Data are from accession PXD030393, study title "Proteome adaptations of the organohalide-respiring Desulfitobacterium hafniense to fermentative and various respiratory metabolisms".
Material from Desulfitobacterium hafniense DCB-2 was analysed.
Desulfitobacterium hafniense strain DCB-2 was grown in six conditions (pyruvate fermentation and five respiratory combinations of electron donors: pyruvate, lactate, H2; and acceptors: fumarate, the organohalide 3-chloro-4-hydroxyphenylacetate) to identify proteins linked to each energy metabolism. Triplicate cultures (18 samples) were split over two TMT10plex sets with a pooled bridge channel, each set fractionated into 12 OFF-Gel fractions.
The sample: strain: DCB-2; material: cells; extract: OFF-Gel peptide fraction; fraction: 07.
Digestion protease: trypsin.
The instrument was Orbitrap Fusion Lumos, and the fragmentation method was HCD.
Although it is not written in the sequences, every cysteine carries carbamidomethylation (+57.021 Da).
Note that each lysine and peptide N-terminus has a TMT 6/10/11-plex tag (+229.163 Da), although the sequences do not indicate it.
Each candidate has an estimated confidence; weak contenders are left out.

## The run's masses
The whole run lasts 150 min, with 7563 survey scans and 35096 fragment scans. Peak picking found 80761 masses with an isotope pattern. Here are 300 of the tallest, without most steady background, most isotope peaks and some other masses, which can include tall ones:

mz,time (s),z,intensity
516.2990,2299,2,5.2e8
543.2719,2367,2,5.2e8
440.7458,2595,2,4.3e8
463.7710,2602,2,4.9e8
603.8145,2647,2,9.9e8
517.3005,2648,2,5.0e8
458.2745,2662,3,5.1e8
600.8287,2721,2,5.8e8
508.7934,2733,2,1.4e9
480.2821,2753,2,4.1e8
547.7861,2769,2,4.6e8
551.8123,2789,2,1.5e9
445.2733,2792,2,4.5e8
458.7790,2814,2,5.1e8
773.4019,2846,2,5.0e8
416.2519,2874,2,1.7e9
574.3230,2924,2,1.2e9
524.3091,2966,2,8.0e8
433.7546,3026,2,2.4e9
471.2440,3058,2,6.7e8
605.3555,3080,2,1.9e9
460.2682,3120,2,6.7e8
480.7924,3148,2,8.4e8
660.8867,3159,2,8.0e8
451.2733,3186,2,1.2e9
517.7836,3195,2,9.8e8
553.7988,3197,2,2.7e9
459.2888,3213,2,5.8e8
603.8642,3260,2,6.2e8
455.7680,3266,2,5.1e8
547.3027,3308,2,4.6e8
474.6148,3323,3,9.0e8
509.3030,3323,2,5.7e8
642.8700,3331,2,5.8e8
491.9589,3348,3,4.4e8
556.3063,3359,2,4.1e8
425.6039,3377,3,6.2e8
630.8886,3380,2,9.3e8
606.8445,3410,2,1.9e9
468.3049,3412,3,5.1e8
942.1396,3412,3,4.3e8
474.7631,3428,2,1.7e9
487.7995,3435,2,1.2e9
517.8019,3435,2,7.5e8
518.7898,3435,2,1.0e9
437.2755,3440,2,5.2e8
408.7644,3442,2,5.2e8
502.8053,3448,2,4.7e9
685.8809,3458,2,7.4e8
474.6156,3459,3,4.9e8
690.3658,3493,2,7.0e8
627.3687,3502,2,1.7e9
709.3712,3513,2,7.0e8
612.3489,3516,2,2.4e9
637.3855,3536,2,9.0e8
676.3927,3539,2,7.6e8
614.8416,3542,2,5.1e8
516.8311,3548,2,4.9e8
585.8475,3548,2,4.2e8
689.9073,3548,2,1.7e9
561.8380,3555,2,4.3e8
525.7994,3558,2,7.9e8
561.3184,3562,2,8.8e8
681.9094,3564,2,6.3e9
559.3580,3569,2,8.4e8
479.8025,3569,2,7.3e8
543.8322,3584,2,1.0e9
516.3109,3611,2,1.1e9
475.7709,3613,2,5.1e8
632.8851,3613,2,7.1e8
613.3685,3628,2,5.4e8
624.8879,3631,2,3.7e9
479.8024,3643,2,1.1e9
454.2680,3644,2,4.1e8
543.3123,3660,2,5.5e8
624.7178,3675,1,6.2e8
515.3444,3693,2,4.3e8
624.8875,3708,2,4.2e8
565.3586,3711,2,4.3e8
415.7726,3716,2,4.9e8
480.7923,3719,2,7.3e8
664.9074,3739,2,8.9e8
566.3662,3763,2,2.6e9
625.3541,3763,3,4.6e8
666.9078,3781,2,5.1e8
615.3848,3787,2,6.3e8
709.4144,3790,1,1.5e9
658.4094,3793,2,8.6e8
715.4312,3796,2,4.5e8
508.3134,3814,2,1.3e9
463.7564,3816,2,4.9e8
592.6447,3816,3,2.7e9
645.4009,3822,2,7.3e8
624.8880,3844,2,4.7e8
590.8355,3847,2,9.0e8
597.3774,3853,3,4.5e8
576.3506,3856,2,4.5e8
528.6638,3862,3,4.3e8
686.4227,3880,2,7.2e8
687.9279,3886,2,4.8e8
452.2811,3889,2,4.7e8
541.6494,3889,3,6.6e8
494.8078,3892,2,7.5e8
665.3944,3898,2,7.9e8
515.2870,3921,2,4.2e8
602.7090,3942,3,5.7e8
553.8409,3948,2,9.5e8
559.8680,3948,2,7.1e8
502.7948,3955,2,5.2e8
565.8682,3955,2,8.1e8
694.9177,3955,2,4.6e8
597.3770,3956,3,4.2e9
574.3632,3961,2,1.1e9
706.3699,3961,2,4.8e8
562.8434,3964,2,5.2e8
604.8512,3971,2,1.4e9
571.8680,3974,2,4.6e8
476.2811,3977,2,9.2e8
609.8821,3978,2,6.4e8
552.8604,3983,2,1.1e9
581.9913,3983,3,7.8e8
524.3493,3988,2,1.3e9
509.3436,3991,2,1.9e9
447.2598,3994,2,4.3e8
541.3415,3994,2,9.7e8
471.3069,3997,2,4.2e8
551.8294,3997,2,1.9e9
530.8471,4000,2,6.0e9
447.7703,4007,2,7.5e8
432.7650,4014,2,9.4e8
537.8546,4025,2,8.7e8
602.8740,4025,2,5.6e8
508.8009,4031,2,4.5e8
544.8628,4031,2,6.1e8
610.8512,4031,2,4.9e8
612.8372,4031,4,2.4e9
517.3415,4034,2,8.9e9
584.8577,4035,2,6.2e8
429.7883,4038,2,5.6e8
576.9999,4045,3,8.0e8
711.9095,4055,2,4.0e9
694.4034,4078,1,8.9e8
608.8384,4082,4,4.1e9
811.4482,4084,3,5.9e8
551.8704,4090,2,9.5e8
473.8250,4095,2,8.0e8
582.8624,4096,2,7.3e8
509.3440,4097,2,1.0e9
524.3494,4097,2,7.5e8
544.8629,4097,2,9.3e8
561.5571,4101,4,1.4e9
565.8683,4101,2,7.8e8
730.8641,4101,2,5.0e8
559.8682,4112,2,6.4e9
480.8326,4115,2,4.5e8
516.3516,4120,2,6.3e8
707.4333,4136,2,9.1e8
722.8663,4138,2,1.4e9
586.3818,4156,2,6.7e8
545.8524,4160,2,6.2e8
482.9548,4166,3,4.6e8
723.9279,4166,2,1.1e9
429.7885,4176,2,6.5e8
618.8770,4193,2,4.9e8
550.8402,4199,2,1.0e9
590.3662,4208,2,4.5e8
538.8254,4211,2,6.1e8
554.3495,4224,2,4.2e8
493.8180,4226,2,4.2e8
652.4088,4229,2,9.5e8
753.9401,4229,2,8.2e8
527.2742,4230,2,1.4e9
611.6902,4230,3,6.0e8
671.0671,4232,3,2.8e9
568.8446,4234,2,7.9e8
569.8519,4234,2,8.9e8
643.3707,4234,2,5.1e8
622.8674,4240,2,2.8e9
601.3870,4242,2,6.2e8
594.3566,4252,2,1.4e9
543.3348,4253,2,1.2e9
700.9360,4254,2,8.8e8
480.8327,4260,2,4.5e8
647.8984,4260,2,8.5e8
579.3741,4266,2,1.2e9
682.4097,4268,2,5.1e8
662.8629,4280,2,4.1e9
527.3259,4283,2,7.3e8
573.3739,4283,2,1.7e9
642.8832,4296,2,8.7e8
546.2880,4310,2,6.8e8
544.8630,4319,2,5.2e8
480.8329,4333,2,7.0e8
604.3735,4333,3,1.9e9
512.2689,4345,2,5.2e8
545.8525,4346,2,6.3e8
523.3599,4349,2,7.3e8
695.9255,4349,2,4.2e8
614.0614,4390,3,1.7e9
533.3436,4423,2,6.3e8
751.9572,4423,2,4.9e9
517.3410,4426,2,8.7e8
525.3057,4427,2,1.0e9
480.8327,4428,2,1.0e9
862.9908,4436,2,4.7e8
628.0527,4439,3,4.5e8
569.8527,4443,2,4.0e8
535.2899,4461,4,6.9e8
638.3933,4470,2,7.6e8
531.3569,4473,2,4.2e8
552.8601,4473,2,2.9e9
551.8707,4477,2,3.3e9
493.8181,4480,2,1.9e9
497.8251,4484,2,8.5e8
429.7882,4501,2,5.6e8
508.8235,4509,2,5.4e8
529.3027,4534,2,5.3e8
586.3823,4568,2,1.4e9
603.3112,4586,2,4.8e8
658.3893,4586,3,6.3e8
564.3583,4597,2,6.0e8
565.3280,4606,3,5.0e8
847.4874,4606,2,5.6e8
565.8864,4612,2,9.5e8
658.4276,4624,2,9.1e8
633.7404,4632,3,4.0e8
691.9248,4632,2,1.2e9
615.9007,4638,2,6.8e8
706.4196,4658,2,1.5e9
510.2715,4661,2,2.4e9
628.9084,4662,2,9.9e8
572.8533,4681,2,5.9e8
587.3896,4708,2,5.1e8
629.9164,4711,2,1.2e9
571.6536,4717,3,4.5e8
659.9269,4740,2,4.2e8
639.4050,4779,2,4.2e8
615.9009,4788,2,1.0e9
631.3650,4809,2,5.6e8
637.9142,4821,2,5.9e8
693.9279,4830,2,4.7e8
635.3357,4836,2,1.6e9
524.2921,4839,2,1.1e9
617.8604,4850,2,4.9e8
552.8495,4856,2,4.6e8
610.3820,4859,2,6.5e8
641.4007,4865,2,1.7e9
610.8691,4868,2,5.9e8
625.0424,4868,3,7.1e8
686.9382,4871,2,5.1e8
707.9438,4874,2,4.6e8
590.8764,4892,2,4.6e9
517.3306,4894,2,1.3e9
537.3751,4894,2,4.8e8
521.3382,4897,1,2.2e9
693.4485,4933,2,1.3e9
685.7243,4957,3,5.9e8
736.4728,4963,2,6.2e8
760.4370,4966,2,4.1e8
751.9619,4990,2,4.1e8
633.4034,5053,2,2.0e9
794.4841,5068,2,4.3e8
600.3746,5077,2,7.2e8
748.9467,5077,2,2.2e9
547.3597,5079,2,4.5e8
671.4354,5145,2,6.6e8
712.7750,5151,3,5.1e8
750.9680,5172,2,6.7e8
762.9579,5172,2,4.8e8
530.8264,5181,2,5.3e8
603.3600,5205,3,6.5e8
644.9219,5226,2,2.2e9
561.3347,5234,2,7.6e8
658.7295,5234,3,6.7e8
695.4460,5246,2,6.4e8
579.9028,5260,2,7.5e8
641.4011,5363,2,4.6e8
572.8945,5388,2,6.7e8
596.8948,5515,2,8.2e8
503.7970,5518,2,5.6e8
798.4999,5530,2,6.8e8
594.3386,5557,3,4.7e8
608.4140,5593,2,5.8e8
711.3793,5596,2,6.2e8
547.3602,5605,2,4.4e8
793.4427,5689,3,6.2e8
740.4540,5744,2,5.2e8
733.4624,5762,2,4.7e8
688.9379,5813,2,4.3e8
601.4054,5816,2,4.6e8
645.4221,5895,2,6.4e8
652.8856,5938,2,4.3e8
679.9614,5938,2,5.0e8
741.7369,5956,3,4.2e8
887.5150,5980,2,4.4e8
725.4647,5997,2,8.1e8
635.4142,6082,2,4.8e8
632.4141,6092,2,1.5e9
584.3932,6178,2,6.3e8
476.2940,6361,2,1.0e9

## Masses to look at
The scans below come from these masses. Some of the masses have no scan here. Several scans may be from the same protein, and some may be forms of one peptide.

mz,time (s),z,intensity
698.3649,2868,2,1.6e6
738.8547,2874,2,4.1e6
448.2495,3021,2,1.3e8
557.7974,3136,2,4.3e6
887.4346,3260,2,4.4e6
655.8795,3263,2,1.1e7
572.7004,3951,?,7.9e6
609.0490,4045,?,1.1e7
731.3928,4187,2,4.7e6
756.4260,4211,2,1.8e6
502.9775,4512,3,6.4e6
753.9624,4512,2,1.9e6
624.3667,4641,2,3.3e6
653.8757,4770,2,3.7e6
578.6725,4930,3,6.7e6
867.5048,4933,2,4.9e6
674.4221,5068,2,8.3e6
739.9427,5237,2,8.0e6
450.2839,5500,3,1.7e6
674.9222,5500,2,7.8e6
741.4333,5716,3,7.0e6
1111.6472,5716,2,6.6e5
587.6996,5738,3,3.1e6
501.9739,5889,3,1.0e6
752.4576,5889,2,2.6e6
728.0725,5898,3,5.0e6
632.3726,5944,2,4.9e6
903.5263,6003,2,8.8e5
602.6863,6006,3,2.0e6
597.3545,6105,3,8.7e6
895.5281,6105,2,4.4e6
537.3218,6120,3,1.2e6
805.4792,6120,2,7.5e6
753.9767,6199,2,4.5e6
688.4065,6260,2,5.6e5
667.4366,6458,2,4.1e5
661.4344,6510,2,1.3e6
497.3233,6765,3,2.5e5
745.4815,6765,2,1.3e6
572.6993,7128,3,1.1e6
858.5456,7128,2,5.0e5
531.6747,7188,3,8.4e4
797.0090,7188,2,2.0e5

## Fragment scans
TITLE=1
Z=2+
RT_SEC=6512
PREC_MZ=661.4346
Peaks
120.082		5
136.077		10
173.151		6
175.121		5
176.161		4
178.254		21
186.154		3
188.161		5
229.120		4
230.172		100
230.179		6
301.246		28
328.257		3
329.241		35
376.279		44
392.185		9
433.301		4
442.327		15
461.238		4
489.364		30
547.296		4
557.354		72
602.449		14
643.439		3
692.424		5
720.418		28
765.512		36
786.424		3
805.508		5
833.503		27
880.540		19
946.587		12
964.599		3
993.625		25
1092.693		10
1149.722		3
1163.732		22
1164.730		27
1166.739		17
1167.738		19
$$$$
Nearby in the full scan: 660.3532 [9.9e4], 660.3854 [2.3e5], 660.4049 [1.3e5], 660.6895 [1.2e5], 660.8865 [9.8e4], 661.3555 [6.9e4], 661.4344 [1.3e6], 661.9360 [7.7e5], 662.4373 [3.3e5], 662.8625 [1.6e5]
Peptide: VIDYLLK (confident)
Fragment ions:
  136.077 imm(Y)
  229.120 ID internal
  230.172 tag ion
  301.246 a1
  329.241 b1
  376.279 y1
  392.185 IDY internal
  442.327 b2
  489.364 y2
  557.354 b3
  602.449 y3
  692.424 a4
  720.418 b4
  765.512 y4
  805.508 a5
  833.503 b5
  880.540 y5
  946.587 b6
  993.625 y6

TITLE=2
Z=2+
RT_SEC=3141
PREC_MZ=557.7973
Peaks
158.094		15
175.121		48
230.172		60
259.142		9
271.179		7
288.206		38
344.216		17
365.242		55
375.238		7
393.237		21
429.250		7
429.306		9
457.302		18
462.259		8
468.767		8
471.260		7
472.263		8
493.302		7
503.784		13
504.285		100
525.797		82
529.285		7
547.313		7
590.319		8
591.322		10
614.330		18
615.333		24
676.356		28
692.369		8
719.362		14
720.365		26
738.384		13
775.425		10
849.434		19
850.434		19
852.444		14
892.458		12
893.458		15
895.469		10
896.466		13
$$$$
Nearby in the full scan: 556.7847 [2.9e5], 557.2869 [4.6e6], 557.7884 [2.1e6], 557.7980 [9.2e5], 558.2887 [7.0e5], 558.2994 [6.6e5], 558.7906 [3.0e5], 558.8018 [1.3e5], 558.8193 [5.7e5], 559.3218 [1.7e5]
Peptide: M[Oxidation]AYEVTR (probable)
Fragment ions:
  158.094 y1-NH3
  175.121 y1
  230.172 tag ion
  259.142 y2-NH3
  375.238 y3
  504.285 y4
  720.365 y6-H2O
  738.384 y6

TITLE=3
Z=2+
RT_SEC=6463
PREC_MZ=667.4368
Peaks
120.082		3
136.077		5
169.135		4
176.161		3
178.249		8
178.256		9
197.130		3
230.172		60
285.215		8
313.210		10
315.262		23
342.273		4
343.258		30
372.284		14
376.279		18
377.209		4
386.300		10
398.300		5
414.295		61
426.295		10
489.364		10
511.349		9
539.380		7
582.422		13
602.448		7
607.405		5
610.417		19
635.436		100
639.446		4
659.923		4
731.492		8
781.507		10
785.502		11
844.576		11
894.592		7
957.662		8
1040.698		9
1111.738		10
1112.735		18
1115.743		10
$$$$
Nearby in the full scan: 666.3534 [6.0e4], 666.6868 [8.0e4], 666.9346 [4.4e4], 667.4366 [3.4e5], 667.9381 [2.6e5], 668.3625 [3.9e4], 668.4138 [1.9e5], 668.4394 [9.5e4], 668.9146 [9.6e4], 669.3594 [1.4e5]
Peptide: M[Oxidation]LIIELK (probable)
Fragment ions:
  230.172 tag ion
  376.279 y1
  377.209 b1
  426.295 b2-CH4SO
  489.364 y2
  539.380 b3-CH4SO
  635.436 precursor-CH4SO^2+
  731.492 y4
  781.507 b5-CH4SO
  844.576 y5
  894.592 b6-CH4SO
  957.662 y6

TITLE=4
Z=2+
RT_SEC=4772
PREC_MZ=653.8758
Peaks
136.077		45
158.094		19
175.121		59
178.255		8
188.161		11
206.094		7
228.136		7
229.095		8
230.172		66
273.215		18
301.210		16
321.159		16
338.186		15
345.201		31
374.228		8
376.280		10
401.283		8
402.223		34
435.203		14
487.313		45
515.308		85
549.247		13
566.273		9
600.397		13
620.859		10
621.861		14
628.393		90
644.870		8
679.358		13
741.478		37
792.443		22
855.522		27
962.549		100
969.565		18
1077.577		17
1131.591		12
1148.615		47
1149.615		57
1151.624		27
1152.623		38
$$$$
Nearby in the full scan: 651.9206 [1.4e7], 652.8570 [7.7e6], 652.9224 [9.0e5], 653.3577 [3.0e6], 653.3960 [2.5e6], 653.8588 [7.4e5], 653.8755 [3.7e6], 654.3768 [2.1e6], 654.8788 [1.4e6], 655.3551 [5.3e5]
Peptide: DGILLNNYR (confident)
Fragment ions:
  136.077 imm(Y)
  158.094 y1-NH3
  175.121 y1
  228.136 LN internal
  229.095 NN internal
  230.172 tag ion
  321.159 y2-NH3
  338.186 y2
  345.201 b1
  374.228 a2
  402.223 b2
  435.203 y3-NH3
  487.313 a3
  515.308 b3
  549.247 y4-NH3
  566.273 y4
  600.397 a4
  628.393 b4
  644.870 precursor-H2O^2+
  679.358 y5
  741.478 b5
  792.443 y6
  855.522 b6
  962.549 y8
  969.565 b7

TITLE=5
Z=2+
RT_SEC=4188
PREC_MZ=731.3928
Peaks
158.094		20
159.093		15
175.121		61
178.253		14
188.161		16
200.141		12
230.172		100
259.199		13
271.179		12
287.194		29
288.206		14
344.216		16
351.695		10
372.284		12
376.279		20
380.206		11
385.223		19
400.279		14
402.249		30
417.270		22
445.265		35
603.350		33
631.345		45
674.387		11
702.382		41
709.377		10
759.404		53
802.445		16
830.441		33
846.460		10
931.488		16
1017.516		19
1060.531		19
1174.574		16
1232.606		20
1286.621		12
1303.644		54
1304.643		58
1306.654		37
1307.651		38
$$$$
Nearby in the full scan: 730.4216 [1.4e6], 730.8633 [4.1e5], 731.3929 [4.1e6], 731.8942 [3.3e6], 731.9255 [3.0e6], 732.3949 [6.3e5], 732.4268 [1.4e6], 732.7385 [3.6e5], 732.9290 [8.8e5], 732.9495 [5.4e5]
Peptide: GGTWAGATENLR (confident)
Fragment ions:
  158.094 y1-NH3
  159.093 imm(W)
  175.121 y1
  230.172 tag ion
  259.199 a1
  271.179 y2-NH3
  287.194 b1
  288.206 y2
  344.216 b2
  385.223 y3-NH3
  402.249 y3
  417.270 a3
  445.265 b3
  603.350 a4
  631.345 b4
  674.387 a5
  702.382 b5
  759.404 b6
  802.445 a7
  830.441 b7
  931.488 b8
  1017.516 y9
  1060.531 b9
  1174.574 b10

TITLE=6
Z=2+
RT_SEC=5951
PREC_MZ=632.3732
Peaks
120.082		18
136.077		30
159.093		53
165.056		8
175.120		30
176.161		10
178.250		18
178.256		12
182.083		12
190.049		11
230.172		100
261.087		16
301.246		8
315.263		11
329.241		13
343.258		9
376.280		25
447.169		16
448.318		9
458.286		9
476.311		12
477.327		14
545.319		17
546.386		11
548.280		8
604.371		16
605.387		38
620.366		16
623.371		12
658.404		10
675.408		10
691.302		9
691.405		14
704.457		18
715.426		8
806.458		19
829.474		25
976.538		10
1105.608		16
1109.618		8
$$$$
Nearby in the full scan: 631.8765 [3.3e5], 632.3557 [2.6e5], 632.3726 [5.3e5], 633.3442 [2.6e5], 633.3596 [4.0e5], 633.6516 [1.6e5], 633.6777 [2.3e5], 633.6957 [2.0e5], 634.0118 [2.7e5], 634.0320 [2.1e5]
Peptide: IDSLGNFIR (confident)
Fragment ions:
  120.082 imm(F)
  175.120 y1
  230.172 tag ion
  315.263 a1
  343.258 b1
  458.286 b2
  545.319 b3
  623.371 precursor-H2O^2+
  658.404 b4
  715.426 b5
  806.458 y7
  829.474 b6
  976.538 b7

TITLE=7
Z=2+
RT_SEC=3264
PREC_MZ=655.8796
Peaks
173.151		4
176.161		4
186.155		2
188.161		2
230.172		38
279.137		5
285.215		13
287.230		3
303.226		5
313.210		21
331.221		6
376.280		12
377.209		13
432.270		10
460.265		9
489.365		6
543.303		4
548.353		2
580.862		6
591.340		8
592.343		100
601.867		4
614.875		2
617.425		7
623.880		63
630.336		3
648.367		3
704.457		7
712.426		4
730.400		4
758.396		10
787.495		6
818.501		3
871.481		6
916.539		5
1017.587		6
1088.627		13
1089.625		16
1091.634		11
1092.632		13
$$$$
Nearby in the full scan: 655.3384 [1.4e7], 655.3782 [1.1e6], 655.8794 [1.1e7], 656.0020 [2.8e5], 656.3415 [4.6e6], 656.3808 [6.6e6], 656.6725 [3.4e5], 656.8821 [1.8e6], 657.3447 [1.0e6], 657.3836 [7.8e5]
Peptide: TEM[Oxidation]SQIK (probable)
Fragment ions:
  230.172 tag ion
  303.226 a1
  331.221 b1
  376.280 y1
  432.270 a2
  460.265 b2
  489.365 y2
  543.303 b3-CH4SO
  617.425 y3
  623.880 precursor-CH4SO^2+
  630.336 b4-CH4SO
  704.457 y4
  758.396 b5-CH4SO
  787.495 y5-CH4SO
  871.481 b6-CH4SO
  916.539 y6-CH4SO

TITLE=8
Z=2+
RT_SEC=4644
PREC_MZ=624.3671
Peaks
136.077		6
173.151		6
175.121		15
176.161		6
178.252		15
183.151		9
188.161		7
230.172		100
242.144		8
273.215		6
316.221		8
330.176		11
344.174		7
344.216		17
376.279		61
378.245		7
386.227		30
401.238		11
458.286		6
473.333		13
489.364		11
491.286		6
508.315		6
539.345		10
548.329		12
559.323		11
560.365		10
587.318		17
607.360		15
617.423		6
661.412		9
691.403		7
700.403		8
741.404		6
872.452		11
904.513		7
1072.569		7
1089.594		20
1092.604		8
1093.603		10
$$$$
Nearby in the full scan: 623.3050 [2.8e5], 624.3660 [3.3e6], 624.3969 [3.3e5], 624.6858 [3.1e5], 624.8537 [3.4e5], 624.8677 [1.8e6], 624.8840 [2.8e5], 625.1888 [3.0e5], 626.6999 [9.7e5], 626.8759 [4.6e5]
Peptide: NGWLGDK (confident)
Fragment ions:
  230.172 tag ion
  316.221 a1
  344.216 b1
  376.279 y1
  401.238 b2
  548.329 y3
  559.323 a3
  587.318 b3
  661.412 y4
  700.403 b4
  872.452 b6
  904.513 y6

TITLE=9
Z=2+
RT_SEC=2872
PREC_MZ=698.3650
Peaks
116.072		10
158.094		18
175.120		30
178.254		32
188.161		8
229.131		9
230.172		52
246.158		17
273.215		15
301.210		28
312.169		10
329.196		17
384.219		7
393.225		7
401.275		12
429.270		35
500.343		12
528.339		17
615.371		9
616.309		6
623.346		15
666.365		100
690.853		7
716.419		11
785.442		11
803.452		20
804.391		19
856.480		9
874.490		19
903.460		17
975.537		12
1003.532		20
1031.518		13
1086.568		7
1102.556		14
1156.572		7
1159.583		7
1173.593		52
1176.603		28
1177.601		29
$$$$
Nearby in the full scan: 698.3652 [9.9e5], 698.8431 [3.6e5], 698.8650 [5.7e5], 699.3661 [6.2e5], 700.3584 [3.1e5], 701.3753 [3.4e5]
Peptide: AQVSTSAEM[Oxidation]AR (confident)
Fragment ions:
  158.094 y1-NH3
  175.120 y1
  229.131 y2-NH3
  230.172 tag ion
  246.158 y2
  273.215 a1
  301.210 b1
  329.196 y3-CH4SO
  401.275 a2
  429.270 b2
  500.343 a3
  528.339 b3
  615.371 b4
  616.309 y6-CH4SO
  666.365 precursor-CH4SO^2+
  716.419 b5
  785.442 b6-H2O
  803.452 b6
  804.391 y8-CH4SO
  856.480 b7-H2O
  874.490 b7
  903.460 y9-CH4SO
  975.537 a8
  1003.532 b8
  1031.518 y10-CH4SO
  1086.568 b9-CH4SO

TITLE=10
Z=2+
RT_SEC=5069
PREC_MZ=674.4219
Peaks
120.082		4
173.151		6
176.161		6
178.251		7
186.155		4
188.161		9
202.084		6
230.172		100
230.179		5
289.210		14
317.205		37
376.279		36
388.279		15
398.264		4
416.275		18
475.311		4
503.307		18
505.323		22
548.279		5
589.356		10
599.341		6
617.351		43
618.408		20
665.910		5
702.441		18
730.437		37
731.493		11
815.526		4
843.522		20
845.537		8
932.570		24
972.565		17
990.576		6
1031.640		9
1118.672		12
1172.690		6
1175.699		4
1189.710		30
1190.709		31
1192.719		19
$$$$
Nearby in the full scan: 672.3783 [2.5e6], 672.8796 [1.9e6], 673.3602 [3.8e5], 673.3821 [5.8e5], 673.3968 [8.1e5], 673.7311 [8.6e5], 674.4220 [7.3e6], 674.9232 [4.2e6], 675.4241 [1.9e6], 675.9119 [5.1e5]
Peptide: SVSNLLEK (confident)
Fragment ions:
  202.084 SN internal
  230.172 tag ion
  289.210 a1
  317.205 b1
  376.279 y1
  388.279 a2
  398.264 b2-H2O
  416.275 b2
  475.311 a3
  503.307 b3
  505.323 y2
  589.356 a4
  599.341 b4-H2O
  617.351 b4
  618.408 y3
  665.910 precursor-NH3^2+
  702.441 a5
  730.437 b5
  731.493 y4
  815.526 a6
  843.522 b6
  845.537 y5
  932.570 y6
  972.565 b7
  1031.640 y7

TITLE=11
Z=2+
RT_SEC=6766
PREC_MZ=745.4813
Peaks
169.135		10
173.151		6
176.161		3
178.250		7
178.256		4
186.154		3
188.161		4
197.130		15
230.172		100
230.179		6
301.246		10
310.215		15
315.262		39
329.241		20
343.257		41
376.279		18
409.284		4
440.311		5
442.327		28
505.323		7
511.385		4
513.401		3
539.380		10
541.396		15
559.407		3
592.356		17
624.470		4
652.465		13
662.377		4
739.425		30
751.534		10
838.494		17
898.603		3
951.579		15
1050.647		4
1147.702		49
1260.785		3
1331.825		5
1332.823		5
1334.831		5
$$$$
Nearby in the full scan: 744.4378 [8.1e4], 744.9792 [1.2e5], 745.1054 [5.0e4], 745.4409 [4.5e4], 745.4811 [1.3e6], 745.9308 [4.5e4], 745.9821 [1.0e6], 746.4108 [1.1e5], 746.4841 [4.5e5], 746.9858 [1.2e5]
Peptide: LPVLVFSEK (confident)
Fragment ions:
  169.135 PV-CO internal
  197.130 PV internal
  230.172 tag ion
  310.215 PVL internal
  315.262 a1
  343.257 b1
  376.279 y1
  409.284 PVLV internal
  440.311 b2
  505.323 y2
  511.385 a3
  539.380 b3
  592.356 y3
  624.470 a4
  652.465 b4
  739.425 y4
  751.534 b5
  838.494 y5
  898.603 b6
  951.579 y6
  1050.647 y7
  1147.702 y8

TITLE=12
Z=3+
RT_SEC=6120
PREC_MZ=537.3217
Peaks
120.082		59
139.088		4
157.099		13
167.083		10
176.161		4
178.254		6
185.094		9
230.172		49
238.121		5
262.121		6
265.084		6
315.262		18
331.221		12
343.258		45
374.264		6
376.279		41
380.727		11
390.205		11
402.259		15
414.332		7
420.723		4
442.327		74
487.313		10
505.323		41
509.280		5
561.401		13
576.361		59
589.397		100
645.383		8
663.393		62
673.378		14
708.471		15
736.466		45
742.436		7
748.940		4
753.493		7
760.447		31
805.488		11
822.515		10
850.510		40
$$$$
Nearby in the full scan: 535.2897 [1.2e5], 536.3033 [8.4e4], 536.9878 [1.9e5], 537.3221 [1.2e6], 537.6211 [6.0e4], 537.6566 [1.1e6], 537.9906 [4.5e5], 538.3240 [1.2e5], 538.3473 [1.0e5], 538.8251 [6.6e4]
Peptide: IVFFNPSAEK (confident)
Fragment ions:
  120.082 imm(F)
  157.099 PS-CO internal
  167.083 PS-H2O internal
  185.094 PS internal
  230.172 tag ion
  262.121 FN internal
  315.262 a1
  343.258 b1
  376.279 y1
  380.727 y5^2+
  414.332 a2
  442.327 b2
  487.313 y2-H2O
  505.323 y2
  561.401 a3
  576.361 y3
  589.397 b3
  645.383 y4-H2O
  663.393 y4
  708.471 a4
  736.466 b4
  742.436 y5-H2O
  760.447 y5
  822.515 a5
  850.510 b5

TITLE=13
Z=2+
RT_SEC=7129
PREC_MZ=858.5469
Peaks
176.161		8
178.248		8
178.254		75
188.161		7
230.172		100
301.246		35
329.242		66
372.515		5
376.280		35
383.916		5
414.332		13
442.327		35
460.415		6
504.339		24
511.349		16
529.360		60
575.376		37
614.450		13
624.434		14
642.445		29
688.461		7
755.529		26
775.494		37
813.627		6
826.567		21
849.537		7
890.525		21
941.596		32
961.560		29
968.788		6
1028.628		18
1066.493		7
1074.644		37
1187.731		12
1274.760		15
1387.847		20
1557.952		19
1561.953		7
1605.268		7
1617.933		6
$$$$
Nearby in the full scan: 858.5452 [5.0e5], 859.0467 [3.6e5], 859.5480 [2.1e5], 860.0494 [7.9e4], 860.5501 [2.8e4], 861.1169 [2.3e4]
Peptide: VISILADSLAQK (confident)
Fragment ions:
  230.172 tag ion
  301.246 a1
  329.242 b1
  376.280 y1
  414.332 a2
  442.327 b2
  504.339 y2
  511.349 b3-H2O
  529.360 b3
  575.376 y3
  614.450 a4
  624.434 b4-H2O
  642.445 b4
  688.461 y4
  755.529 b5
  775.494 y5
  826.567 b6
  849.537 precursor-H2O^2+
  890.525 y6
  941.596 b7
  961.560 y7
  1028.628 b8
  1074.644 y8
  1187.731 y9
  1274.760 y10
  1387.847 y11

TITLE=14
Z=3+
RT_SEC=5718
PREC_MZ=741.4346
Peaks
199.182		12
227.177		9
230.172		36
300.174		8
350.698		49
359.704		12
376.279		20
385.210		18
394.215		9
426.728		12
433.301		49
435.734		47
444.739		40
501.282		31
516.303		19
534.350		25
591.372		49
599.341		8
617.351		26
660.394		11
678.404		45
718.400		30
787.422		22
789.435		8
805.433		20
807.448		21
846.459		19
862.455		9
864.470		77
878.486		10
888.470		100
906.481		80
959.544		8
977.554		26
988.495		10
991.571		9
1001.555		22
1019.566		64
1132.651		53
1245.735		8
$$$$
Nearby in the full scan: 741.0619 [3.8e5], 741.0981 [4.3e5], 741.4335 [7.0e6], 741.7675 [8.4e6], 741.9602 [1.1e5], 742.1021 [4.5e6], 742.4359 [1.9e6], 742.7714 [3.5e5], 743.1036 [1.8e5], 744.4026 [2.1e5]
Peptide: ASQTTSTILILGESGTGK (confident)
Fragment ions:
  199.182 IL-CO internal
  227.177 IL internal
  230.172 tag ion
  376.279 y1
  433.301 y2
  516.303 b3
  534.350 y3
  591.372 y4
  599.341 b4-H2O
  617.351 b4
  660.394 y5-H2O
  678.404 y5
  718.400 b5
  787.422 b6-H2O
  789.435 y6-H2O
  805.433 b6
  807.448 y6
  846.459 y7-H2O
  864.470 y7
  878.486 a7
  888.470 b7-H2O
  906.481 b7
  959.544 y8-H2O
  977.554 y8
  991.571 a8
  1001.555 b8-H2O
  1019.566 b8
  1132.651 b9
  1245.735 b10

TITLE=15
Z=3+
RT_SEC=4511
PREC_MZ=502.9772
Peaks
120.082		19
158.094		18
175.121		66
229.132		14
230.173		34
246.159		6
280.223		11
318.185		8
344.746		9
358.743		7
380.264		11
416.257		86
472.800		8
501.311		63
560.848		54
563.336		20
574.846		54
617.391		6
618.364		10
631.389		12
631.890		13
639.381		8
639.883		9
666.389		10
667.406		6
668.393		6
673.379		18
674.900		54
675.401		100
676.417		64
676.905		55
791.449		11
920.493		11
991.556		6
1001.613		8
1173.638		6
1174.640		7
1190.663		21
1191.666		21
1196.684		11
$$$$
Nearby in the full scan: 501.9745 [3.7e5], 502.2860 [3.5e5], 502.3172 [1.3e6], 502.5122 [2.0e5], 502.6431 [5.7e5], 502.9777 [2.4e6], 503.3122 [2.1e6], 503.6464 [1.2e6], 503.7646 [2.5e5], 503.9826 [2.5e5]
Peptide: KEDIGFIAR (confident)
Fragment ions:
  120.082 imm(F)
  158.094 y1-NH3
  175.121 y1
  229.132 y2-NH3
  230.173 tag ion
  246.159 y2
  318.185 IGF internal
  358.743 b2^2+
  416.257 b3^2+
  472.800 b4^2+
  501.311 b5^2+
  563.336 y5
  574.846 b6^2+
  631.389 b7^2+
  631.890 b7^2+ isotope
  676.417 y6
  791.449 y7
  920.493 y8
  1001.613 b5

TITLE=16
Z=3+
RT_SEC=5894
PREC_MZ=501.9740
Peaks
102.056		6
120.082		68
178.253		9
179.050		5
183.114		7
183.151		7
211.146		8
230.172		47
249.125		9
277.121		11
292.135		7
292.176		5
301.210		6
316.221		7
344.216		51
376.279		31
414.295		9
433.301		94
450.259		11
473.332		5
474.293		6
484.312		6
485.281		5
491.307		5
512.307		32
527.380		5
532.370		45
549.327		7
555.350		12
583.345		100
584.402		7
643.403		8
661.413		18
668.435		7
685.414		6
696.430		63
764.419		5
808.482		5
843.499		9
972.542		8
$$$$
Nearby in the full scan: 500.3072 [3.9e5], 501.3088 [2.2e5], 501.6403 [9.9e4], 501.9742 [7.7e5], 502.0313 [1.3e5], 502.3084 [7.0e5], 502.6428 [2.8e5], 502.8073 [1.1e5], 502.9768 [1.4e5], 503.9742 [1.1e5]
Peptide: NPAALFEVGK (confident)
Fragment ions:
  102.056 imm(E)
  120.082 imm(F)
  230.172 tag ion
  249.125 FE-CO internal
  277.121 FE internal
  316.221 a1
  344.216 b1
  376.279 y1
  433.301 y2
  484.312 a3
  512.307 b3
  532.370 y3
  555.350 a4
  583.345 b4
  643.403 y4-H2O
  661.413 y4
  668.435 a5
  696.430 b5
  808.482 y5
  843.499 b6
  972.542 b7

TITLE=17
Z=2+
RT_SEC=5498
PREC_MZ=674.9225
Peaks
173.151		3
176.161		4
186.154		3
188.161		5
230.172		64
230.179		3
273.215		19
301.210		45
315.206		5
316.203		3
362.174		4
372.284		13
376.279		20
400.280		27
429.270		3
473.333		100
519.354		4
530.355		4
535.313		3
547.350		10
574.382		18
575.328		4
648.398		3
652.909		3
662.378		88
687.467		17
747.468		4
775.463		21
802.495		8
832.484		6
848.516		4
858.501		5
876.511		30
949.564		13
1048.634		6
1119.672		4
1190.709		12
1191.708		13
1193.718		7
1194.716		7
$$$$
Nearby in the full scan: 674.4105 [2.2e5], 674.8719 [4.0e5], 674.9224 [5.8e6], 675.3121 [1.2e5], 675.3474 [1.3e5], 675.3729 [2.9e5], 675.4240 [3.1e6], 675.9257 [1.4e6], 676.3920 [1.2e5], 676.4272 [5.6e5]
Peptide: AVFDITPK (confident)
Fragment ions:
  230.172 tag ion
  273.215 a1
  301.210 b1
  362.174 VFD internal
  372.284 a2
  376.279 y1
  400.280 b2
  473.333 y2
  519.354 a3
  547.350 b3
  574.382 y3
  662.378 b4
  687.467 y4
  747.468 a5
  775.463 b5
  802.495 y5
  848.516 a6
  858.501 b6-H2O
  876.511 b6
  949.564 y6
  1048.634 y7

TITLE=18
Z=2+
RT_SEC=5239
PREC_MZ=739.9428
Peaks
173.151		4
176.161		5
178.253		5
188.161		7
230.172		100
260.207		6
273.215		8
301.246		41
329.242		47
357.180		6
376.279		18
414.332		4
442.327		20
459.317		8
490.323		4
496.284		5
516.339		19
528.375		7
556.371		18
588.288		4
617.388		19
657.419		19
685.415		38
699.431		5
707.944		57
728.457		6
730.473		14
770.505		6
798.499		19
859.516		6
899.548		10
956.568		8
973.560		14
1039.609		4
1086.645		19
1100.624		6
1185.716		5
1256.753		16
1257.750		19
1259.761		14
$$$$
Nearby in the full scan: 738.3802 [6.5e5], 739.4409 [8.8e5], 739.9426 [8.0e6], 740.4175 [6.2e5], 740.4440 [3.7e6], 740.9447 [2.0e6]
Peptide: VLNELTGM[Oxidation]K (confident)
Fragment ions:
  230.172 tag ion
  301.246 a1
  329.242 b1
  357.180 LNE internal
  376.279 y1
  414.332 a2
  442.327 b2
  459.317 y2-CH4SO
  516.339 y3-CH4SO
  528.375 a3
  556.371 b3
  617.388 y4-CH4SO
  657.419 a4
  685.415 b4
  707.944 precursor-CH4SO^2+
  730.473 y5-CH4SO
  770.505 a5
  798.499 b5
  859.516 y6-CH4SO
  899.548 b6
  956.568 b7
  973.560 y7-CH4SO
  1039.609 b8-CH4SO
  1086.645 y8-CH4SO

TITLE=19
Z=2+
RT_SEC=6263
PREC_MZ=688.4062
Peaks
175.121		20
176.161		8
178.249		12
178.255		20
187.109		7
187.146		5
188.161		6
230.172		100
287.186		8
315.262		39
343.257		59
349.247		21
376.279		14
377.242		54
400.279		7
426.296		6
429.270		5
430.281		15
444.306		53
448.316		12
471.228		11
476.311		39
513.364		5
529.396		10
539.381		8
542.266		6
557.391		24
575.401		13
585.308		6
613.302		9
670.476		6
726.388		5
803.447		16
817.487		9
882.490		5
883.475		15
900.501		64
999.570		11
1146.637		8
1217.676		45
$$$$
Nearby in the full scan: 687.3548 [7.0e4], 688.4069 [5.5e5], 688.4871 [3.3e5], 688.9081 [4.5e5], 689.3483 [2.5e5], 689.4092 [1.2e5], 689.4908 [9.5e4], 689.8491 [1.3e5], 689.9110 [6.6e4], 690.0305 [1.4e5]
Peptide: FVPPFEAAIR (confident)
Fragment ions:
  175.121 y1
  230.172 tag ion
  349.247 a1
  377.242 b1
  430.281 y4
  448.316 a2
  471.228 PPFE internal
  476.311 b2
  542.266 PPFEA internal
  613.302 PPFEAA internal
  803.447 y7
  817.487 b5
  882.490 y8-H2O
  883.475 y8-NH3
  900.501 y8
  999.570 y9

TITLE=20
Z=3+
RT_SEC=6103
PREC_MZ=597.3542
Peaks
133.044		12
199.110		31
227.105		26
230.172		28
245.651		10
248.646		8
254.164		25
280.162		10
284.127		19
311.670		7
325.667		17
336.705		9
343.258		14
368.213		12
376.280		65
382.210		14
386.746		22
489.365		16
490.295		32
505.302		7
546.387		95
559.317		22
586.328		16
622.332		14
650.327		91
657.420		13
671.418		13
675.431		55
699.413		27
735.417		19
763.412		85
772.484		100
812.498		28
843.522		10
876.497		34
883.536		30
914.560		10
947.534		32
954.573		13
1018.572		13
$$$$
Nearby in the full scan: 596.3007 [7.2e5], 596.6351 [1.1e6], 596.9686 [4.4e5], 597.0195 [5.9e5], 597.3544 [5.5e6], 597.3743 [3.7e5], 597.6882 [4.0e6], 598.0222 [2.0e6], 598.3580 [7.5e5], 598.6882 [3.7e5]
Peptide: LM[Oxidation]CLIAAPEGIK (confident)
Fragment ions:
  133.044 imm(C(cam))
  199.110 PE-CO internal
  227.105 PE internal
  230.172 tag ion
  284.127 PEG internal
  343.258 b1
  376.280 y1
  386.746 y5^2+
  489.365 y2
  490.295 b2
  546.387 y3
  586.328 b3-CH4SO
  622.332 a3
  650.327 b3
  657.420 y4-H2O
  675.431 y4
  699.413 b4-CH4SO
  735.417 a4
  763.412 b4
  772.484 y5
  812.498 b5-CH4SO
  843.522 y6
  876.497 b5
  883.536 b6-CH4SO
  914.560 y7
  947.534 b6
  954.573 b7-CH4SO
  1018.572 b7

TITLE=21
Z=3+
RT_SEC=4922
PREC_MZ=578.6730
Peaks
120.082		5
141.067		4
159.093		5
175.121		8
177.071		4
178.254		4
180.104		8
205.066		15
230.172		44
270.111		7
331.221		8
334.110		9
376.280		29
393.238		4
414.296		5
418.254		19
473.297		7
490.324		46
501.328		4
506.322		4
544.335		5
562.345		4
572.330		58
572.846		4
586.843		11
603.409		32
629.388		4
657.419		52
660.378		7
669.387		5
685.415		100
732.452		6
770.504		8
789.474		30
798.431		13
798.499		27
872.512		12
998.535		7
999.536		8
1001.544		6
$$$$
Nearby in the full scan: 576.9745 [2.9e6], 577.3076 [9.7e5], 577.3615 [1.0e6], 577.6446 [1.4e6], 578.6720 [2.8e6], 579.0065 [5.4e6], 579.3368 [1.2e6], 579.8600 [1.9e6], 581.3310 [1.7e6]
Peptide: TSPGLIM[Oxidation]GELNK (confident)
Fragment ions:
  177.071 M[Oxidation]G-CO internal
  205.066 M[Oxidation]G internal
  230.172 tag ion
  331.221 b1
  334.110 M[Oxidation]GE internal
  376.280 y1
  418.254 b2
  473.297 y2-NH3
  490.324 y2
  544.335 a4
  572.330 b4
  603.409 y3
  657.419 a5
  685.415 b5
  732.452 y4
  770.504 a6
  789.474 y5
  798.499 b6
  872.512 y6-CH4SO

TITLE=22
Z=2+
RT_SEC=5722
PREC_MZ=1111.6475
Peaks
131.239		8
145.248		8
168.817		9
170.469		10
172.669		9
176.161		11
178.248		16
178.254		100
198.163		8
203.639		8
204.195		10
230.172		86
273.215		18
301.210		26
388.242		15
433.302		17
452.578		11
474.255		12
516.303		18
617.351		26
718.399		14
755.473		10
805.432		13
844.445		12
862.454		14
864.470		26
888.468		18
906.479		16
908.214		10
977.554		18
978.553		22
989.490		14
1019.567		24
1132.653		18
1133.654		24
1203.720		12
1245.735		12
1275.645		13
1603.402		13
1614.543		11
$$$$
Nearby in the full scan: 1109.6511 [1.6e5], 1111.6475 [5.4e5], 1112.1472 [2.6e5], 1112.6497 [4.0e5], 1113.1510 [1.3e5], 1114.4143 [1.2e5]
Same neutral mass as scan 14, in a different charge state and at about the same time. The peaks in common include that scan's b6, b7, b8, b9, b10, y2, y7 and y8.
Peptide: ASQTTSTILILGESGTGK (confident)
Fragment ions:
  230.172 tag ion
  273.215 a1
  301.210 b1
  388.242 b2
  433.302 y2
  516.303 b3
  617.351 b4
  718.399 b5
  805.432 b6
  864.470 y7
  888.468 b7-H2O
  906.479 b7
  977.554 y8
  978.553 y8 isotope
  1019.567 b8
  1132.653 b9
  1133.654 b9 isotope
  1203.720 y10
  1245.735 b10

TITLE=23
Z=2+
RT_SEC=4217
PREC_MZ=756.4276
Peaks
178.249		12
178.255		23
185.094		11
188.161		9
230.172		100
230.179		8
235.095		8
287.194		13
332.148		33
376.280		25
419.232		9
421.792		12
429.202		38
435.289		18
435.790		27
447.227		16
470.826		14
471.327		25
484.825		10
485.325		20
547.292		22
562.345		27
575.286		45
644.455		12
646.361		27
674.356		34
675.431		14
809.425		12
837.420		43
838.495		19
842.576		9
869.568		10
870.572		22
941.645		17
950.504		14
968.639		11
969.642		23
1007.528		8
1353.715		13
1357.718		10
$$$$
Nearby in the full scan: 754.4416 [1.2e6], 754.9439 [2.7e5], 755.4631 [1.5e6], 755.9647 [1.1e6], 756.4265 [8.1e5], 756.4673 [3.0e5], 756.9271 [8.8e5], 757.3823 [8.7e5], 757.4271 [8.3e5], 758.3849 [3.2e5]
Peptide: GCQVYIGEK (confident)
Fragment ions:
  230.172 tag ion
  287.194 b1
  376.280 y1
  419.232 a2
  447.227 b2
  547.292 a3
  562.345 y3
  575.286 b3
  646.361 a4
  674.356 b4
  675.431 y4
  809.425 a5
  837.420 b5
  838.495 y5
  950.504 b6
  1007.528 b7

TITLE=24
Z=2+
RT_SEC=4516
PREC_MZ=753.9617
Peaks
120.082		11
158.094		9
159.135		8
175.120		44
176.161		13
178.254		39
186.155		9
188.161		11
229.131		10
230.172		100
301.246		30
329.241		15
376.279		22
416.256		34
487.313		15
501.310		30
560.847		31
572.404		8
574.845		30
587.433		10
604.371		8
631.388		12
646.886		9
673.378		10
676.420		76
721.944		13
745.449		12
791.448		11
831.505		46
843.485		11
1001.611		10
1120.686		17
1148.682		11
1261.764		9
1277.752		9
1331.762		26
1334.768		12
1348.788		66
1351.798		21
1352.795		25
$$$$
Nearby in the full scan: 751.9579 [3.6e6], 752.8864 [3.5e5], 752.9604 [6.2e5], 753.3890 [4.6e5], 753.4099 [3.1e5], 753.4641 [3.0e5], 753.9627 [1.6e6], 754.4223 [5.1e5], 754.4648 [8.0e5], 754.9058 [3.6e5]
The same neutral mass as scan 15, in a different charge state and at about the same time. Recurring here: that scan's b5, b5^2+, b6^2+, b7^2+, y1, y6 and y7.
Peptide: KEDIGFIAR (confident)
Fragment ions:
  120.082 imm(F)
  158.094 y1-NH3
  175.120 y1
  229.131 y2-NH3
  230.172 tag ion
  501.310 b5^2+
  574.845 b6^2+
  587.433 b1
  631.388 b7^2+
  676.420 y6
  745.449 precursor-NH3^2+
  791.448 y7
  831.505 b3
  1001.611 b5
  1120.686 a6
  1148.682 b6
  1261.764 b7

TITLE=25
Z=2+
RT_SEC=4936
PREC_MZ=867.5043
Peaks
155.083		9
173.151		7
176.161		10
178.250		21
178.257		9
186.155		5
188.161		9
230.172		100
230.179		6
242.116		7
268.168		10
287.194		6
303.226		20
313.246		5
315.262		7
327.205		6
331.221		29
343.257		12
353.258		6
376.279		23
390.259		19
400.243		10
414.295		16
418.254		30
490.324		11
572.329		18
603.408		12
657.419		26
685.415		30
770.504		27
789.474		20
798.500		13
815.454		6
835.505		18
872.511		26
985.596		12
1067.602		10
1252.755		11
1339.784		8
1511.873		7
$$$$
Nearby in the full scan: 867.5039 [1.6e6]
Same neutral mass as scan 21, in a different charge state and at about the same time. Recurring here: that scan's b2, b4, b5, b6, y1, y2, y3 and y5.
Peptide: TSPGLIM[Oxidation]GELNK (confident)
Fragment ions:
  230.172 tag ion
  242.116 SPG internal
  268.168 PGL internal
  303.226 a1
  331.221 b1
  376.279 y1
  390.259 a2
  400.243 b2-H2O
  418.254 b2
  490.324 y2
  572.329 b4
  603.408 y3
  657.419 a5
  685.415 b5
  770.504 a6
  789.474 y5
  798.500 b6
  835.505 precursor-CH4SO^2+
  872.511 y6-CH4SO
  985.596 y7-CH4SO
  1067.602 b9-CH4SO
  1252.755 y10-CH4SO
  1339.784 y11-CH4SO

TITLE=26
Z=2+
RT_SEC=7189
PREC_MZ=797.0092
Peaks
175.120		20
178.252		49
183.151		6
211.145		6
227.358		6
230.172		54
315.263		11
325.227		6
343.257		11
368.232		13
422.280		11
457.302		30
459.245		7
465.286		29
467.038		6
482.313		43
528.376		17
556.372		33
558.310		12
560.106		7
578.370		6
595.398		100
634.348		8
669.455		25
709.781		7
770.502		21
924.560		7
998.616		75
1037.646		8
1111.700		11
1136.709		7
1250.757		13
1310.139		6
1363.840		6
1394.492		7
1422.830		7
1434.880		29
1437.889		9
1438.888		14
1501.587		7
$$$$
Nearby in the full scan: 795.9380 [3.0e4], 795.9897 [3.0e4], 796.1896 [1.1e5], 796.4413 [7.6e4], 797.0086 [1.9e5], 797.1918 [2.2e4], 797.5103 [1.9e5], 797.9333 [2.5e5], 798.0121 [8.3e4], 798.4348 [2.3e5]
Peptide: LNVLTIDLPPLR (confident)
Fragment ions:
  175.120 y1
  183.151 LP-CO internal
  211.145 LP internal
  230.172 tag ion
  315.263 a1
  343.257 b1
  368.232 y3-NH3
  457.302 b2
  465.286 y4-NH3
  482.313 y4
  528.376 a3
  556.372 b3
  578.370 y5-NH3
  595.398 y5
  669.455 b4
  770.502 b5
  924.560 y8
  998.616 b7
  1037.646 y9
  1111.700 b8
  1136.709 y10
  1250.757 y11

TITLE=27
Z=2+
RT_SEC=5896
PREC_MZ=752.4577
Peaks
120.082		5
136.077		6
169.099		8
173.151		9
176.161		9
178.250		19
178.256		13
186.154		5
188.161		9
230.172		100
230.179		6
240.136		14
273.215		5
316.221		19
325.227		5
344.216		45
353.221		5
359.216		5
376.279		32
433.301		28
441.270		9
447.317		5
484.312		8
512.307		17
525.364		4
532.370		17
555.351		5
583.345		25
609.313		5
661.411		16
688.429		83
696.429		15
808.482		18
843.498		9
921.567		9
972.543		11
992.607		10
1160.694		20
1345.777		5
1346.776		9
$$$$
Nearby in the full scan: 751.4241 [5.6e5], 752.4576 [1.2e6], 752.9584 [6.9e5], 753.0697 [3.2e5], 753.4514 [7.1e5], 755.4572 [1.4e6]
Same neutral mass as scan 16, in a different charge state and at about the same time. Shared peaks include that scan's b5, b6, b7, y1, y2, y3, y4 and y5.
Peptide: NPAALFEVGK (confident)
Fragment ions:
  120.082 imm(F)
  169.099 PA internal
  230.172 tag ion
  240.136 PAA internal
  316.221 a1
  344.216 b1
  353.221 PAAL internal
  376.279 y1
  433.301 y2
  441.270 b2
  484.312 a3
  512.307 b3
  532.370 y3
  555.351 a4
  583.345 b4
  661.411 y4
  696.429 b5
  808.482 y5
  843.498 b6
  921.567 y6
  972.543 b7
  992.607 y7
  1160.694 y9

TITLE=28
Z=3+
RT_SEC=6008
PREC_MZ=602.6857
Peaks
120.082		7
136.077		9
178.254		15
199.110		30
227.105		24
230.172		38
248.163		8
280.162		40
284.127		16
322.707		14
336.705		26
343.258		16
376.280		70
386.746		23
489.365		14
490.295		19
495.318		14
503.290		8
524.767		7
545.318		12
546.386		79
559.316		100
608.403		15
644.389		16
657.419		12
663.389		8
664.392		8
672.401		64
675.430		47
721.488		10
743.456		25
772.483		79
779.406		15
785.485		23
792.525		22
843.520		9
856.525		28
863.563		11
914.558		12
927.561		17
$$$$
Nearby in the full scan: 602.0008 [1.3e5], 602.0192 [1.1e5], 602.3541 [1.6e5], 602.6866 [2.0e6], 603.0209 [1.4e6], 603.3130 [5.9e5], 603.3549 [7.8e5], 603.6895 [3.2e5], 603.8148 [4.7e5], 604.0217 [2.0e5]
Against scan 20, this peptide measures about 15.99 Da heavier. The peaks in common include scan 20's y1, y2, y3, y4, y5, y5^2+, y6 and y7. Shifted by that mass: scan 20's b4 to 779.406.
Peptide: LM[Dioxidation]CLIAAPEGIK (probable)
Fragment ions:
  230.172 tag ion
  284.127 PEG internal
  343.258 b1
  376.280 y1
  386.746 y5^2+
  489.365 y2
  546.386 y3
  657.419 y4-H2O
  675.430 y4
  772.483 y5
  779.406 b4
  843.520 y6
  914.558 y7

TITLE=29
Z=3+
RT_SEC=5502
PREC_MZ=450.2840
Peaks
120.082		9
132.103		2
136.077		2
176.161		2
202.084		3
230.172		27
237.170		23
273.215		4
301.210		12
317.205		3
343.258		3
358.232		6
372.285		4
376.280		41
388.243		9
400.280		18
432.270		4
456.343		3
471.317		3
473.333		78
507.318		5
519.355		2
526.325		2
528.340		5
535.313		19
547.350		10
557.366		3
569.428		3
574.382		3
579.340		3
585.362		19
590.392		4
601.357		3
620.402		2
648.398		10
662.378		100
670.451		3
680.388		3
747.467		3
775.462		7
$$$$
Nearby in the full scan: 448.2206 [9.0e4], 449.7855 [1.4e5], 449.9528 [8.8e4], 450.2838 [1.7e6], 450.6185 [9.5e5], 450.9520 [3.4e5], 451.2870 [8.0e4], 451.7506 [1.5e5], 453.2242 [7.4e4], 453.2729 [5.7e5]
Same neutral mass as scan 17, in a different charge state and at about the same time. Recurring here: that scan's b1, b2, b3, b4, b5, y1, y2 and y3.
Peptide: AVFDITPK (confident)
Fragment ions:
  120.082 imm(F)
  230.172 tag ion
  237.170 y2^2+
  273.215 a1
  301.210 b1
  372.285 a2
  376.280 y1
  400.280 b2
  473.333 y2
  519.355 a3
  547.350 b3
  574.382 y3
  662.378 b4
  747.467 a5
  775.462 b5

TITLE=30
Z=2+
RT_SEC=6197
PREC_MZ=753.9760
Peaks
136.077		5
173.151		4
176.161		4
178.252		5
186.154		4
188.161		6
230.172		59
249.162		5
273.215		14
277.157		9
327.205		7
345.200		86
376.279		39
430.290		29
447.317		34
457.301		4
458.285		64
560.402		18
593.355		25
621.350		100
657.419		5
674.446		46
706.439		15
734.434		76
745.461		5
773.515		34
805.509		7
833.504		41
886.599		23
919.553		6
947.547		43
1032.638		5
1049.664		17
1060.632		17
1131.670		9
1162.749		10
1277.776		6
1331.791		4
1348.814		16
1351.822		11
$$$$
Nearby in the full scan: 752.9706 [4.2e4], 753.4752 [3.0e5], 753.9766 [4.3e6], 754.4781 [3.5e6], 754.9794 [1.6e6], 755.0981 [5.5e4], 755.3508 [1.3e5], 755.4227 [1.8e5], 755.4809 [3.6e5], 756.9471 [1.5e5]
Peptide: DLYLVNLAK (confident)
Fragment ions:
  136.077 imm(Y)
  230.172 tag ion
  249.162 LY-CO internal
  277.157 LY internal
  327.205 LVN internal
  345.200 b1
  376.279 y1
  430.290 a2
  447.317 y2
  458.285 b2
  560.402 y3
  593.355 a3
  621.350 b3
  657.419 y4-NH3
  674.446 y4
  706.439 a4
  734.434 b4
  745.461 precursor-NH3^2+
  773.515 y5
  805.509 a5
  833.504 b5
  886.599 y6
  919.553 a6
  947.547 b6
  1032.638 y7-NH3
  1049.664 y7
  1060.632 b7
  1131.670 b8
  1162.749 y8

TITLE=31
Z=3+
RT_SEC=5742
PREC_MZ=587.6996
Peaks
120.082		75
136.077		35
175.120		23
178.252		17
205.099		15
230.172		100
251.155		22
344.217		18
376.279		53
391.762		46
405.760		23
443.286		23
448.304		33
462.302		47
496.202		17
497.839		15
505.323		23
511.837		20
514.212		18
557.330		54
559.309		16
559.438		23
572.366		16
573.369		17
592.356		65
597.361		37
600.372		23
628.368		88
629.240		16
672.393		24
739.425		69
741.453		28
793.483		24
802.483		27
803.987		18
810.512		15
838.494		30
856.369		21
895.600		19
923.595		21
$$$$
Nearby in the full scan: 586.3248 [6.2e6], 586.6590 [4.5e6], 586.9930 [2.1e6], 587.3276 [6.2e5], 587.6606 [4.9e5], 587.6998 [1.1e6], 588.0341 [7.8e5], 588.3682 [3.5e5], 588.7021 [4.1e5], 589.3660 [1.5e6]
Relative to scan 11, the neutral mass is about 271.13 Da heavier. Recurring here: scan 11's y1, y2, y3, y4 and y5. Shifted by that mass: that scan's b3 to 810.512 (b5 here), b4 to 923.595 (b6 here).
Peptide: DRLPVLVFSEK (confident)
Fragment ions:
  120.082 imm(F)
  230.172 tag ion
  251.155 b2^2+
  376.279 y1
  405.760 b5^2+
  462.302 b6^2+
  505.323 y2
  511.837 b7^2+
  592.356 y3
  597.361 b3-NH3
  739.425 y4
  793.483 b5-NH3
  810.512 b5
  838.494 y5
  895.600 a6
  923.595 b6

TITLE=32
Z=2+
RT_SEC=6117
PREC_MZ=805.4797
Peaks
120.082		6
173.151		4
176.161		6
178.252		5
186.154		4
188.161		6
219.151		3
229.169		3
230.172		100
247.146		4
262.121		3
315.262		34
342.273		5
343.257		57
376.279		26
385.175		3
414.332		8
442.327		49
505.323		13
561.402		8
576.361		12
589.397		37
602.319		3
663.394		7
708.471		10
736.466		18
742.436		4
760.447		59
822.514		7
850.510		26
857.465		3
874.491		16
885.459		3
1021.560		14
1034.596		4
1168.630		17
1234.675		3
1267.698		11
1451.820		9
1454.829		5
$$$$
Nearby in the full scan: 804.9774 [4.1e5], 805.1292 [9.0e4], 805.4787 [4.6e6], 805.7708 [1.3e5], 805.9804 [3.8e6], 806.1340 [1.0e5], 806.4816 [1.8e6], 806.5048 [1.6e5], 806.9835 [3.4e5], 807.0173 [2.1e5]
Same neutral mass as scan 12, at another charge and at about the same time. Shared peaks include scan 12's b3, b4, b5, y1, y2, y3, y4 and y5.
Peptide: IVFFNPSAEK (confident)
Fragment ions:
  120.082 imm(F)
  219.151 VF-CO internal
  230.172 tag ion
  247.146 VF internal
  262.121 FN internal
  315.262 a1
  343.257 b1
  376.279 y1
  385.175 PSAE internal
  414.332 a2
  442.327 b2
  505.323 y2
  561.402 a3
  576.361 y3
  589.397 b3
  663.394 y4
  708.471 a4
  736.466 b4
  742.436 y5-H2O
  760.447 y5
  822.514 a5
  850.510 b5
  857.465 y6-NH3
  874.491 y6
  1021.560 y7
  1034.596 b7
  1168.630 y8
  1234.675 b9
  1267.698 y9

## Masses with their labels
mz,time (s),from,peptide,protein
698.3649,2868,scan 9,AQVSTSAEM[Oxidation]AR,3-hydroxyacyl-CoA dehydrogenase NAD-binding (B8FWN5)
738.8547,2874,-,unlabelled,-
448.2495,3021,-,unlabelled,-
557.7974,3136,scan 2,M[Oxidation]AYEVTR,upp
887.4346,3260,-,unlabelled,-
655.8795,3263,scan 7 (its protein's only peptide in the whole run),TEM[Oxidation]SQIK,DUF2179 domain-containing protein (B8FYW4) (rests on one peptide)
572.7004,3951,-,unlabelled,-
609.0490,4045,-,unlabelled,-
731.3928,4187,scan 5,GGTWAGATENLR,Smf/DprA SLOG domain-containing protein (B8FVV3)
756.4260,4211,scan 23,GCQVYIGEK,Beta-lactamase domain protein (B8FYI6)
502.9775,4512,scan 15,KEDIGFIAR,"PAS modulated sigma54 specific transcriptional regulator, Fis family (B8FXH0)"
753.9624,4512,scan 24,KEDIGFIAR,"PAS modulated sigma54 specific transcriptional regulator, Fis family (B8FXH0)"
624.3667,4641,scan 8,NGWLGDK,3-hydroxyacyl-CoA dehydrogenase NAD-binding (B8FWN5)
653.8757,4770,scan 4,DGILLNNYR,Beta-lactamase domain protein (B8FYI6)
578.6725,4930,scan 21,TSPGLIM[Oxidation]GELNK,Beta-lactamase domain protein (B8FYI6)
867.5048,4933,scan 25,TSPGLIM[Oxidation]GELNK,Beta-lactamase domain protein (B8FYI6)
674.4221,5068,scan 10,SVSNLLEK,Smf/DprA SLOG domain-containing protein (B8FVV3)
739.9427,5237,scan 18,VLNELTGM[Oxidation]K,Uncharacterized protein (B8FP11)
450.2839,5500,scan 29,AVFDITPK,Beta-lactamase domain protein (B8FYI6)
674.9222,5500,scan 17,AVFDITPK,Beta-lactamase domain protein (B8FYI6)
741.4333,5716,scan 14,ASQTTSTILILGESGTGK,"PAS modulated sigma54 specific transcriptional regulator, Fis family (B8FXH0)"
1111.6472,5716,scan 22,ASQTTSTILILGESGTGK,"PAS modulated sigma54 specific transcriptional regulator, Fis family (B8FXH0)"
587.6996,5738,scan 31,DRLPVLVFSEK,RQC domain-containing protein (B8FSE5)
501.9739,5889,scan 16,NPAALFEVGK,Smf/DprA SLOG domain-containing protein (B8FVV3)
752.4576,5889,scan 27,NPAALFEVGK,Smf/DprA SLOG domain-containing protein (B8FVV3)
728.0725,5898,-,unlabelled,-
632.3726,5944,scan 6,IDSLGNFIR,Beta-lactamase domain protein (B8FYI6)
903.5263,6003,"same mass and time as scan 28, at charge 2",LM[Dioxidation]CLIAAPEGIK,upp
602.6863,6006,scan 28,LM[Dioxidation]CLIAAPEGIK,upp
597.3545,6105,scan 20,LM[Oxidation]CLIAAPEGIK,upp
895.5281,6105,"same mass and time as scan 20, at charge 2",LM[Oxidation]CLIAAPEGIK,upp
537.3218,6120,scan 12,IVFFNPSAEK,"PAS modulated sigma54 specific transcriptional regulator, Fis family (B8FXH0)"
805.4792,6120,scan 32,IVFFNPSAEK,"PAS modulated sigma54 specific transcriptional regulator, Fis family (B8FXH0)"
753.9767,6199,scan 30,DLYLVNLAK,Uncharacterized protein (B8FP11)
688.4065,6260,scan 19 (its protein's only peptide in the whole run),FVPPFEAAIR,Uncharacterized protein (B8FZ27) (rests on one peptide)
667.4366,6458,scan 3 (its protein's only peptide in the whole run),M[Oxidation]LIIELK,Transport system permease protein (B8FSP4) (rests on one peptide)
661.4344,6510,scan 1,VIDYLLK,RQC domain-containing protein (B8FSE5)
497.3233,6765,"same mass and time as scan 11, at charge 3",LPVLVFSEK,RQC domain-containing protein (B8FSE5)
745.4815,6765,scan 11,LPVLVFSEK,RQC domain-containing protein (B8FSE5)
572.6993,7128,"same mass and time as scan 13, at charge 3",VISILADSLAQK,Smf/DprA SLOG domain-containing protein (B8FVV3)
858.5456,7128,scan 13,VISILADSLAQK,Smf/DprA SLOG domain-containing protein (B8FVV3)
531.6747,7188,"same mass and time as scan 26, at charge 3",LNVLTIDLPPLR,"PAS modulated sigma54 specific transcriptional regulator, Fis family (B8FXH0)"
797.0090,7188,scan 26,LNVLTIDLPPLR,"PAS modulated sigma54 specific transcriptional regulator, Fis family (B8FXH0)"

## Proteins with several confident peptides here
- Scans 1, 11 and 31: 3 peptides of RQC domain-containing protein (Dhaf_3918, B8FSE5). These scans cover residues 97-107 and 184-190 of its 195 residues.
- Scans 2, 20 and 28: 2 peptides of Uracil phosphoribosyltransferase (upp, B8FZ68). These scans cover residues 40-46 and 157-168 of its 209 residues.
- Scans 4, 6, 17, 21, 23, 25 and 29: 5 peptides of Beta-lactamase domain protein (Dhaf_1013, B8FYI6). These scans cover residues 87-116, 130-137 and 202-210 of its 322 residues.
- Scans 5, 10, 13, 16 and 27: 4 peptides of Smf/DprA SLOG domain-containing protein (Dhaf_0674, B8FVV3). These scans cover residues 50-59, 191-202, 258-269 and 328-335 of its 413 residues.
- Scans 8 and 9: 2 peptides of 3-hydroxyacyl-CoA dehydrogenase NAD-binding (Dhaf_4532, B8FWN5). These scans cover residues 290-296 and 656-666 of its 795 residues.
- Scans 12, 14, 15, 22, 24, 26 and 32: 4 peptides of PAS modulated sigma54 specific transcriptional regulator, Fis family (Dhaf_2866, B8FXH0). These scans cover residues 163-172, 413-430, 558-569 and 572-580 of its 703 residues.
- Scans 18 and 30: 2 peptides of Uncharacterized protein (Dhaf_1484, B8FP11). These scans cover residues 17-25 and 126-134 of its 139 residues.